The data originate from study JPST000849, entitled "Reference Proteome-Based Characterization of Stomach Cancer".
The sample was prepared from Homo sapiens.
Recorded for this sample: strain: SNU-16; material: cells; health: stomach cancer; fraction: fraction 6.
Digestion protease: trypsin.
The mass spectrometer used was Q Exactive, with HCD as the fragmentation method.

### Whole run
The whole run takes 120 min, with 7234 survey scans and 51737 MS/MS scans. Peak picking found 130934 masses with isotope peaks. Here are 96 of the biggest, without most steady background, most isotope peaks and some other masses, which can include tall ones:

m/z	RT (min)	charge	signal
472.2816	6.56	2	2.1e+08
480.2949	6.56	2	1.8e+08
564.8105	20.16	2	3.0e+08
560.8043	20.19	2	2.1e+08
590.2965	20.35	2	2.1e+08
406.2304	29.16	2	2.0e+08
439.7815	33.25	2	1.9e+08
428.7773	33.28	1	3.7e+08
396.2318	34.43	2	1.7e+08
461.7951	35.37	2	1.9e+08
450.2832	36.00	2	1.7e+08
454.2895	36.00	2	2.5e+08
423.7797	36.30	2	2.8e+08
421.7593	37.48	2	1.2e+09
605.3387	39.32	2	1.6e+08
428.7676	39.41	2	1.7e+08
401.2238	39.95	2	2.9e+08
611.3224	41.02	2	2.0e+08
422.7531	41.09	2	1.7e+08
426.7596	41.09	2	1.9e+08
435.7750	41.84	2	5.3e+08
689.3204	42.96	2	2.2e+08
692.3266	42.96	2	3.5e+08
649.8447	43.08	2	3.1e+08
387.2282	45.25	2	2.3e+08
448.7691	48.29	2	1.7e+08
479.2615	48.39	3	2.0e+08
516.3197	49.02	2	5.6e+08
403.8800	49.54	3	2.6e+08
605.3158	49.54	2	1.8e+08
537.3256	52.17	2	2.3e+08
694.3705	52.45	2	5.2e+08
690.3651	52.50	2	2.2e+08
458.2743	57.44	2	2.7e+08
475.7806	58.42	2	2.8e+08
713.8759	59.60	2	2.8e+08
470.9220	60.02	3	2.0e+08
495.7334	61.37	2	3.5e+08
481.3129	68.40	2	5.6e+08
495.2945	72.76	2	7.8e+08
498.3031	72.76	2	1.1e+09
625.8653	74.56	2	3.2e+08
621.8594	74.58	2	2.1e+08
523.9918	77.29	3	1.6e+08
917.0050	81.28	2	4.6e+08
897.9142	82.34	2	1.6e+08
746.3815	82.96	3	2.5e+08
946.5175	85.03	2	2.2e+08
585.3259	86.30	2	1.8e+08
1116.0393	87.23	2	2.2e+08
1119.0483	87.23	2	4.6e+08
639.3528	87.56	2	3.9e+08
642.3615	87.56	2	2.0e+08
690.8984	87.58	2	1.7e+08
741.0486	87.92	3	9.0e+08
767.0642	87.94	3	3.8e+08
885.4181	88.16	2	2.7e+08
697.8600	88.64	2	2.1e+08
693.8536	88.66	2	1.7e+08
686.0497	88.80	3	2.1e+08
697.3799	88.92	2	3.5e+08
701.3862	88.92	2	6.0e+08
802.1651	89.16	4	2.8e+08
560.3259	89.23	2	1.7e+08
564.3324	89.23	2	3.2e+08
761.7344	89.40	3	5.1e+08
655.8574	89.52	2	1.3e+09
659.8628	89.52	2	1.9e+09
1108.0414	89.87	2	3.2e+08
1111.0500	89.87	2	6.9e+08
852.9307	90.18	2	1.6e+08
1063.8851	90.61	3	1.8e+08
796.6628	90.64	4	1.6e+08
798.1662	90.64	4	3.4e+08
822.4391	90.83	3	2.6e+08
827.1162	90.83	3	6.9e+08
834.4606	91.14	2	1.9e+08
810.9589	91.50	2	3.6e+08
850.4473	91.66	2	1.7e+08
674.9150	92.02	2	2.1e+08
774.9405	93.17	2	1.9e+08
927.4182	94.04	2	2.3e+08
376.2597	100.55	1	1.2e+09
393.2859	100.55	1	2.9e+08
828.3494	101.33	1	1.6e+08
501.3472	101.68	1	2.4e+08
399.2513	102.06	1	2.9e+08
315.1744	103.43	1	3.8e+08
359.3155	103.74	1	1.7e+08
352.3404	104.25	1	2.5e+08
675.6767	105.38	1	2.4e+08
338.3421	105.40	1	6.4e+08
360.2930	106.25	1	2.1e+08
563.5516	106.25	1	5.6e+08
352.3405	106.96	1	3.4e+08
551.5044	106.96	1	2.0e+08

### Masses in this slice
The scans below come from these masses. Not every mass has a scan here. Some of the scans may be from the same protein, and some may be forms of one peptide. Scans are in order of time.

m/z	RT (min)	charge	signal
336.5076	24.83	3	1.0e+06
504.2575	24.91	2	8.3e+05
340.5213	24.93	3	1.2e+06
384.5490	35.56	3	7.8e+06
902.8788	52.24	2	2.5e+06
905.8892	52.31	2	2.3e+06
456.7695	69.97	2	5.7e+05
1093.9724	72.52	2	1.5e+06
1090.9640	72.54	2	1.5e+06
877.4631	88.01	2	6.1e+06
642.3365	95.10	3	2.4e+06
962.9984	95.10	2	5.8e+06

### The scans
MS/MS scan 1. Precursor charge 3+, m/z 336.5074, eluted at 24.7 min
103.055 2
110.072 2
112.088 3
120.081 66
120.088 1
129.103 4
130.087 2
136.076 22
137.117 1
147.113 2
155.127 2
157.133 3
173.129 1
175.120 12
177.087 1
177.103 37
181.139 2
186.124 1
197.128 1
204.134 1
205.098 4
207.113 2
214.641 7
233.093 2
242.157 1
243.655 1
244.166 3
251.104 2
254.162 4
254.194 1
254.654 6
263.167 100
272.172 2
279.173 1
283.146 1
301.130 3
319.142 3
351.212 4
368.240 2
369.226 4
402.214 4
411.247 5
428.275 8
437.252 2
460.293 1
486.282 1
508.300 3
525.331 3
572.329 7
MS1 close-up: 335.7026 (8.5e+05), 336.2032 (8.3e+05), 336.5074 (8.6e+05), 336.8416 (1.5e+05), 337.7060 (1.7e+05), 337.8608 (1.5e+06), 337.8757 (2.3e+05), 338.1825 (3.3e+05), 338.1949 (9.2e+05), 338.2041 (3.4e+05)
Call: GFYDPPRR
Estimated probability: 90%
Source protein: Heterogeneous nuclear ribonucleoprotein H3 (HNRNPH3, P31942)
Peak identities: imm(R-NH3) at 112.088, imm(F) at 120.081, imm(Y) at 136.076, y1 at 175.120, a2 at 177.103, b2 at 205.098, y3^2 at 214.641, int. PR at 254.162, y4-NH3^2 at 254.654, y4^2 at 263.167, y6^2 at 402.214, y3-NH3 at 411.247, y3 at 428.275, y4-NH3 at 508.300, y4 at 525.331

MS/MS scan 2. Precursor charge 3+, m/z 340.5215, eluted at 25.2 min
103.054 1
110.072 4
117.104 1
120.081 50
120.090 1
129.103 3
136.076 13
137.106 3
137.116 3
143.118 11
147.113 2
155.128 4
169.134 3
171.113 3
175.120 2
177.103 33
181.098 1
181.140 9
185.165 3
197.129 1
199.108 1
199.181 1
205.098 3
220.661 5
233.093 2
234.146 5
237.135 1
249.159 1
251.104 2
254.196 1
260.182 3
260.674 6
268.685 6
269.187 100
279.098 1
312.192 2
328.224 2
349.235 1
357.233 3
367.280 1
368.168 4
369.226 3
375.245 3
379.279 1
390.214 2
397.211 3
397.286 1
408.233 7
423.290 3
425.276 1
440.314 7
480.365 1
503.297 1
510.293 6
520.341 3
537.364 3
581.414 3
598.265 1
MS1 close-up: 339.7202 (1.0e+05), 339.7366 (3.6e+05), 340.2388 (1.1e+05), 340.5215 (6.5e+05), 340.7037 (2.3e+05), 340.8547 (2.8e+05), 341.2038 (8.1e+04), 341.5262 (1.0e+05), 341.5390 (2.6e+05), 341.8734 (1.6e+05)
Against scan 1, the neutral mass is about 12.04 Da heavier. Recurring here: that scan's b2. Moved by the same mass, divided by the ion's charge: scan 1's y3 to 440.314, y3^2 to 220.661, y4 to 537.364, y4^2 to 269.187, y6^2 to 408.233.
Call: GFYDPPR[+6.0201]R[+6.0201]
Estimated probability: 85%
Source protein: Heterogeneous nuclear ribonucleoprotein H3 (HNRNPH3, P31942)
Peak identities: imm(F) at 120.081, imm(Y) at 136.076, a2 at 177.103, y1 at 181.140, b2 at 205.098, y3^2 at 220.661, int. YD-CO at 251.104, int. PR[+6.0201] at 260.182, y4-NH3^2 at 260.674, y4^2 at 269.187, int. YD at 279.098, int. PPR[+6.0201] at 357.233, y6^2 at 408.233, y3-NH3 at 423.290, y3 at 440.314, y4-NH3 at 520.341, y4 at 537.364

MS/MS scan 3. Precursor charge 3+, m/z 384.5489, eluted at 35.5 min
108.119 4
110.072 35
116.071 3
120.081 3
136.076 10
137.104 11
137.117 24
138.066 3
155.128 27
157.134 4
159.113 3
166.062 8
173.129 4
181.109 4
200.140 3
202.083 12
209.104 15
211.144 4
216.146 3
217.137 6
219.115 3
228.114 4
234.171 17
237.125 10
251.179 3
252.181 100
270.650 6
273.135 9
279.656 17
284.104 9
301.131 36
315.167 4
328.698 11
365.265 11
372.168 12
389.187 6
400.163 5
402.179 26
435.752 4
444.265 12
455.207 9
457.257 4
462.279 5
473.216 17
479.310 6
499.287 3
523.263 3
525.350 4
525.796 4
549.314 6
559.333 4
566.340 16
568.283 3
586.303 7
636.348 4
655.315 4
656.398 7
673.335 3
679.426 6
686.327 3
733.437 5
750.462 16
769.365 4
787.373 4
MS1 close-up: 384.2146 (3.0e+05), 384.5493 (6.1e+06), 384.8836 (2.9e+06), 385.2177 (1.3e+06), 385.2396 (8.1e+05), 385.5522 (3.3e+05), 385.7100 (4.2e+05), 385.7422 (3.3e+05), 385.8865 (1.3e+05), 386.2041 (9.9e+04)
Call: TYHALSNLPK[+8.0142]
Estimated probability: 99%
Source protein: 26S proteasome non-ATPase regulatory subunit 11 (PSMD11, O00231)
Peak identities: imm(H) at 110.072, imm(Y) at 136.076, y1-H2O at 137.117, y1 at 155.128, int. HA-CO at 181.109, int. SN at 202.083, int. HA at 209.104, int. LP at 211.144, y2-H2O at 234.171, a2 at 237.125, y2 at 252.181, int. YH-CO at 273.135, int. YH at 301.131, int. LSN at 315.167, y3 at 365.265, int. YHA at 372.168, b3 at 402.179, y8-NH3^2 at 435.752, y8^2 at 444.265, b4-H2O at 455.207, y4-NH3 at 462.279, b4 at 473.216, y4 at 479.310, y9^2 at 525.796, y5-NH3 at 549.314, y5 at 566.340, b5 at 586.303, b6 at 673.335, y6 at 679.426, y7-NH3 at 733.437, y7 at 750.462, b7-H2O at 769.365, b7 at 787.373

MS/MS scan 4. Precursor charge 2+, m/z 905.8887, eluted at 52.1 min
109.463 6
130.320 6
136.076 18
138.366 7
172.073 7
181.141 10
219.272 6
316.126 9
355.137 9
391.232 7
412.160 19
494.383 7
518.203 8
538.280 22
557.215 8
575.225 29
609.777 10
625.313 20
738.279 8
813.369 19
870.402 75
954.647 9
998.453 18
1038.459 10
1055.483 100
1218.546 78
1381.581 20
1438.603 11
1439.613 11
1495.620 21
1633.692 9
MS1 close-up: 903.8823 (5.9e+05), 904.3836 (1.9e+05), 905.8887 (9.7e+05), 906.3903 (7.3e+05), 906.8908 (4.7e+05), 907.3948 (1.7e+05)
Call: GGGGSGGYYGQGGMSGGGWR[+6.0201]
Estimated probability: 99%
Source protein: Heterogeneous nuclear ribonucleoprotein H3 (HNRNPH3, P31942)
Peak identities: imm(Y) at 136.076, b3 at 172.073, y1 at 181.141, b5 at 316.126, b6-H2O at 355.137, b7-H2O at 412.160, y5 at 538.280, b8-H2O at 575.225, y12^2 at 609.777, y6 at 625.313, b9-H2O at 738.279, y8 at 813.369, y9 at 870.402, y10 at 998.453, y11-NH3 at 1038.459, y11 at 1055.483, y12 at 1218.546, y13 at 1381.581, y14 at 1438.603, y14 13C at 1439.613, y15 at 1495.620

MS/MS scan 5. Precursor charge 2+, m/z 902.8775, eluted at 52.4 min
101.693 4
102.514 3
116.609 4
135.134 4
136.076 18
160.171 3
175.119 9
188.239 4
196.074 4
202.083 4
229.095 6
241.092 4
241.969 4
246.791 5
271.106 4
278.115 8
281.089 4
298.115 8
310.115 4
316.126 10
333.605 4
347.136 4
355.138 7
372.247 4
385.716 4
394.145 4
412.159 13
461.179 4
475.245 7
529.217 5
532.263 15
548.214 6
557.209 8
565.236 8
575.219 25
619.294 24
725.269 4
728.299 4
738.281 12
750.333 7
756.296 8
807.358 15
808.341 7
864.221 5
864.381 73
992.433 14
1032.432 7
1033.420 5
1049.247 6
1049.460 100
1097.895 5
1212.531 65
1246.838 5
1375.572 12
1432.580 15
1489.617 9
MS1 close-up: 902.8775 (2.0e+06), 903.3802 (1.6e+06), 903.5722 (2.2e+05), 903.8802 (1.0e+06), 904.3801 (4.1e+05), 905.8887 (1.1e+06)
Against scan 4, the neutral mass is about 6.02 Da lighter. The peaks in common include scan 4's b5. Moved by the same mass: scan 4's y1 to 175.119, y5 to 532.263, y6 to 619.294, y8 to 807.358, y9 to 864.381.
Call: GGGGSGGYYGQGGMSGGGWR
Estimated probability: 99%
Source protein: Heterogeneous nuclear ribonucleoprotein H3 (HNRNPH3, P31942)
Peak identities: imm(Y) at 136.076, y1 at 175.119, int. GGS at 202.083, b4 at 229.095, int. GGY at 278.115, b5-H2O at 298.115, b5 at 316.126, b6-H2O at 355.138, b7-H2O at 412.159, y4 at 475.245, y5 at 532.263, b8-H2O at 575.219, y6 at 619.294, a9 at 728.299, b9-H2O at 738.281, y7 at 750.333, b9 at 756.296, y8 at 807.358, y17-H2O^2 at 808.341, y9 at 864.381, y10 at 992.433, y11-NH3 at 1032.432, y11 at 1049.460, y12 at 1212.531, y13 at 1375.572, y14 at 1432.580, y15 at 1489.617

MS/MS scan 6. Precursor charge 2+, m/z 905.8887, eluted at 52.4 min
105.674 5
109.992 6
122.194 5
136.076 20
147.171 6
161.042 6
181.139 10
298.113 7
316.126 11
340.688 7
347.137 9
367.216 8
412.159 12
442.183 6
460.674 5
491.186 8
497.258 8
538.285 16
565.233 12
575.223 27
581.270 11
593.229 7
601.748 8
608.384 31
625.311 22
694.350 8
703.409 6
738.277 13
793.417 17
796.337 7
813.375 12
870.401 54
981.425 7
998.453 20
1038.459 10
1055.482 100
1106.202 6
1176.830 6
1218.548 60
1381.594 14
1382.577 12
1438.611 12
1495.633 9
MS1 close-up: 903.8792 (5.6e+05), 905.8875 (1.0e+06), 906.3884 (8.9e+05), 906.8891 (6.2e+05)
The same precursor as scan 4 and at about the same time. The peaks in common include that scan's y8, y9, y10, y11, y12, y13, y14 and y15.
Call: GGGGSGGYYGQGGMSGGGWR[+6.0201]
Estimated probability: 99%
Source protein: Heterogeneous nuclear ribonucleoprotein H3 (HNRNPH3, P31942)
Peak identities: imm(Y) at 136.076, y1 at 181.139, b5-H2O at 298.113, b5 at 316.126, y2 at 367.216, b7-H2O at 412.159, y5 at 538.285, a8 at 565.233, b8-H2O at 575.223, b8 at 593.229, y6 at 625.311, b9-H2O at 738.277, y8-NH3 at 796.337, y8 at 813.375, y9 at 870.401, y10-NH3 at 981.425, y10 at 998.453, y11-NH3 at 1038.459, y11 at 1055.482, y12 at 1218.548, y13 at 1381.594, y14 at 1438.611, y15 at 1495.633

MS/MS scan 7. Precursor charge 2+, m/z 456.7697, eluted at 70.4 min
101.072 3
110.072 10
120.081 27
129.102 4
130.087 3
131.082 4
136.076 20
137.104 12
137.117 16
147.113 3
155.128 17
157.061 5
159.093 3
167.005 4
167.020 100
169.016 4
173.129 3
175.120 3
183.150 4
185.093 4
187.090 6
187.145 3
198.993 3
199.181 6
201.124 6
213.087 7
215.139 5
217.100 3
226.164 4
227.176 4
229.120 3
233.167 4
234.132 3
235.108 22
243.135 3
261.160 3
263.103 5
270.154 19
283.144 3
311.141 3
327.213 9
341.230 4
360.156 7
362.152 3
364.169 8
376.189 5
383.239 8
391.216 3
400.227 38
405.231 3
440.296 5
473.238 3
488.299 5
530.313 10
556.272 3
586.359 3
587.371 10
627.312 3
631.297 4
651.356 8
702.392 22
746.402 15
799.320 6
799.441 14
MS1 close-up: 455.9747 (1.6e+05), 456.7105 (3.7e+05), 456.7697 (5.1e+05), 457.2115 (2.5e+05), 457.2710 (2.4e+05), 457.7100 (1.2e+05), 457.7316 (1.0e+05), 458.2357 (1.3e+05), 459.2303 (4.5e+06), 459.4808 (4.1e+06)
Call: LPDFLTAK[+8.0142]
Estimated probability: 99%
Source protein: Apoptosis inhibitor 5 (API5, Q9BZZ5)
Peak identities: imm(F) at 120.081, y1-H2O at 137.117, y1 at 155.128, a2 at 183.150, y2 at 226.164, y3 at 327.213, int. PDF at 360.156, int. DFL at 376.189, y7-H2O^2 at 391.216, y7^2 at 400.227, y4 at 440.296, b4 at 473.238, y5 at 587.371, y6 at 702.392, y7 at 799.441

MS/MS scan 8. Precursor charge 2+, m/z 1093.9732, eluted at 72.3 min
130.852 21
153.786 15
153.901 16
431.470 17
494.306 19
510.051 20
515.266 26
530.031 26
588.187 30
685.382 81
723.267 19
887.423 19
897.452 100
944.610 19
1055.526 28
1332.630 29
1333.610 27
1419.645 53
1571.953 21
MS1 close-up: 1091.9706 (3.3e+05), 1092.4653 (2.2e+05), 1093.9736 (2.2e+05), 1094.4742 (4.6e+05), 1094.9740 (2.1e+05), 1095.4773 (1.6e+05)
Call: MGMGNNYSGGYGTPDGLGGYGR[+6.0201]
Estimated probability: 90%
Source protein: Heterogeneous nuclear ribonucleoprotein H3 (HNRNPH3, P31942)
Peak identities: y5 at 515.266, b6-NH3 at 588.187, y7 at 685.382, y9 at 897.452, y11 at 1055.526, y14 at 1332.630, y15 at 1419.645

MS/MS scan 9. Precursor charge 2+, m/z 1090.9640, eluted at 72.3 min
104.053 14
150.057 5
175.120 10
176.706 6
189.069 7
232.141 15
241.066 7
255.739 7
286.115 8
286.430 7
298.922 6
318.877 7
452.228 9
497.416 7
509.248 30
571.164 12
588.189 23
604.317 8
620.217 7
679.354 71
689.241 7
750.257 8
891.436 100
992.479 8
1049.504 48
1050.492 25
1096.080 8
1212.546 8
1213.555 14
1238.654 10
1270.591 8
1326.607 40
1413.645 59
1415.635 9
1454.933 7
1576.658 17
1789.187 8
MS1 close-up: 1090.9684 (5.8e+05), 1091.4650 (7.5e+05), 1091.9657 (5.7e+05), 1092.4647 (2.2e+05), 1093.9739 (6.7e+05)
Against scan 8, the neutral mass is about 6.02 Da lighter. Shifted by that mass: that scan's y5 to 509.248, y7 to 679.354, y9 to 891.436, y11 to 1049.504, y14 to 1326.607.
Call: MGMGNNYSGGYGTPDGLGGYGR
Estimated probability: 99%
Source protein: Heterogeneous nuclear ribonucleoprotein H3 (HNRNPH3, P31942)
Peak identities: imm(M) at 104.053, y1 at 175.120, b2 at 189.069, y2 at 232.141, int. GNN at 286.115, y4 at 452.228, y5 at 509.248, b6-NH3 at 588.189, y7 at 679.354, y9 at 891.436, y10 at 992.479, y11 at 1049.504, y14 at 1326.607, y15 at 1413.645

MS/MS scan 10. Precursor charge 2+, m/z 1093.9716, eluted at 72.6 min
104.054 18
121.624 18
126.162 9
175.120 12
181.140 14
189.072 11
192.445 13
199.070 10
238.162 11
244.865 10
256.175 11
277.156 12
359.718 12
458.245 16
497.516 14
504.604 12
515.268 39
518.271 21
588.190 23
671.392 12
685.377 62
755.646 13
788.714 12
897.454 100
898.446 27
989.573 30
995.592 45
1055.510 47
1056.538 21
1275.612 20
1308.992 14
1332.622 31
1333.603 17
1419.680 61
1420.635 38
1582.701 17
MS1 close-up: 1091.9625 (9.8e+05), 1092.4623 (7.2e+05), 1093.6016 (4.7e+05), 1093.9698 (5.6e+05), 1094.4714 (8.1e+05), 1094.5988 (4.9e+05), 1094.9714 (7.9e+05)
The same precursor as scan 8 and at about the same time. The peaks in common include scan 8's y5, y7, y9, y11 and y14.
Call: MGMGNNYSGGYGTPDGLGGYGR[+6.0201]
Estimated probability: 99%
Source protein: Heterogeneous nuclear ribonucleoprotein H3 (HNRNPH3, P31942)
Peak identities: imm(M) at 104.054, y1 at 181.140, b2 at 189.072, y2 at 238.162, y4 at 458.245, y5 at 515.268, b6-NH3 at 588.190, y7 at 685.377, y9 at 897.454, y11 at 1055.510, y13 at 1275.612, y14 at 1332.622, y15 at 1419.680, y16 at 1582.701

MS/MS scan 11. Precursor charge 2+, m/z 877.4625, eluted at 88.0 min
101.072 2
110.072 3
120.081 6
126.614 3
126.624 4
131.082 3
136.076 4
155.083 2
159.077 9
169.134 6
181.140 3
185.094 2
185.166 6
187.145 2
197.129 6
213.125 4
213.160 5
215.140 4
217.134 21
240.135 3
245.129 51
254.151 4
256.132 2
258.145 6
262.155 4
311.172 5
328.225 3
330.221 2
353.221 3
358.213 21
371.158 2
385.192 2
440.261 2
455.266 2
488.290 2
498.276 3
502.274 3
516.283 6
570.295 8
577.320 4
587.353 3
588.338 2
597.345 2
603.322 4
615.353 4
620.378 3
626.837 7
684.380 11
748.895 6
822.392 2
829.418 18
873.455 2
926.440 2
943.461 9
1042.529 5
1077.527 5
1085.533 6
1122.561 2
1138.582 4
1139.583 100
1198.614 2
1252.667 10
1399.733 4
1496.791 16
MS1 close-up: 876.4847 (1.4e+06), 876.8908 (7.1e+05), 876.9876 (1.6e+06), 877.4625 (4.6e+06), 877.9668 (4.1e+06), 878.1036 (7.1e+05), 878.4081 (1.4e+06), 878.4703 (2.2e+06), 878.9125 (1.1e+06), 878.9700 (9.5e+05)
Call: SAVPFLPVNPEYSATR[+6.0201]
Estimated probability: 90%
Source protein: ARF GTPase-activating protein GIT1 (GIT1, Q9Y2X7)
Peak identities: imm(F) at 120.081, a2 at 131.082, imm(Y) at 136.076, b2 at 159.077, int. VP-CO at 169.134, y1 at 181.140, int. VP at 197.129, int. PF-CO at 217.134, b3-H2O at 240.135, int. PF at 245.129, b3 at 258.145, int. PVN at 311.172, int. PFL at 358.213, y4 at 440.261, int. PFLP at 455.266, y10^2 at 570.295, a6 at 587.353, b6-H2O at 597.345, y5 at 603.322, b6 at 615.353, y11^2 at 626.837, y13^2 at 748.895, y7 at 829.418, y8-NH3 at 926.440, y8 at 943.461, y9 at 1042.529, y10-NH3 at 1122.561, y10 at 1139.583, y11 at 1252.667, y12 at 1399.733, y13 at 1496.791

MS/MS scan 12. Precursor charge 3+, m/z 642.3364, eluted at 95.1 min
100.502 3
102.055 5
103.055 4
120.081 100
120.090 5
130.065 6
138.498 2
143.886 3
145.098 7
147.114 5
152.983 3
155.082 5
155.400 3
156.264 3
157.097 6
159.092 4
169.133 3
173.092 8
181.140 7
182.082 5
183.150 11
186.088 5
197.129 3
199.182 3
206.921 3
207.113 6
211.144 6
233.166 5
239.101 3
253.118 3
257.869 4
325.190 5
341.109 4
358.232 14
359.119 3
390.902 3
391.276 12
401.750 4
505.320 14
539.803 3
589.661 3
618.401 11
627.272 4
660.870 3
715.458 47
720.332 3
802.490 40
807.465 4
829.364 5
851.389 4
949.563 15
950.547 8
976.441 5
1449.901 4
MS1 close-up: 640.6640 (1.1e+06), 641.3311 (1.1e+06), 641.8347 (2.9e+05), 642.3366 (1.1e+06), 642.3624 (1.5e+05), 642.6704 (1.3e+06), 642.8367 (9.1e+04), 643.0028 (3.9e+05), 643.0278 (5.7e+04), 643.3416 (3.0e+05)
Call: ATENDIANFFSPLNPIR[+6.0201]
Estimated probability: 99%
Source protein: Heterogeneous nuclear ribonucleoprotein H3 (HNRNPH3, P31942)
Peak identities: imm(E) at 102.055, imm(F) at 120.081, a2 at 145.098, b2-H2O at 155.082, b2 at 173.092, y1 at 181.140, int. PL-CO at 183.150, int. AN at 186.088, int. PL at 211.144, int. PLN at 325.190, int. END-H2O at 341.109, y6^2 at 358.232, int. END at 359.119, y3 at 391.276, y7^2 at 401.750, y4 at 505.320, y5 at 618.401, y6 at 715.458, y7 at 802.490, b8 at 829.364, y8 at 949.563, b9 at 976.441

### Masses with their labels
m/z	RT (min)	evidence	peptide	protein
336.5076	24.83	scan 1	GFYDPPRR	HNRNPH3
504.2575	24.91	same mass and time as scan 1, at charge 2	GFYDPPRR	HNRNPH3
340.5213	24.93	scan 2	GFYDPPR[+6.0201]R[+6.0201]	HNRNPH3
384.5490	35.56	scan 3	TYHALSNLPK[+8.0142]	PSMD11
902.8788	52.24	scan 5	GGGGSGGYYGQGGMSGGGWR	HNRNPH3
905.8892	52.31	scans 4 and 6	GGGGSGGYYGQGGMSGGGWR[+6.0201]	HNRNPH3
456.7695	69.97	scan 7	LPDFLTAK[+8.0142]	API5
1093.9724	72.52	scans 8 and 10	MGMGNNYSGGYGTPDGLGGYGR[+6.0201]	HNRNPH3
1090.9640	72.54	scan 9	MGMGNNYSGGYGTPDGLGGYGR	HNRNPH3
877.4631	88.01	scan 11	SAVPFLPVNPEYSATR[+6.0201]	GIT1
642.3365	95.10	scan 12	ATENDIANFFSPLNPIR[+6.0201]	HNRNPH3
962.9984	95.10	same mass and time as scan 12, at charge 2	ATENDIANFFSPLNPIR[+6.0201]	HNRNPH3

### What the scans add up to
- Scans 1, 2, 4, 5, 6, 8, 9, 10 and 12: 4 peptides of Heterogeneous nuclear ribonucleoprotein H3 (HNRNPH3, P31942). These scans cover residues 98-105, 206-222 and 302-343 of its 346 residues.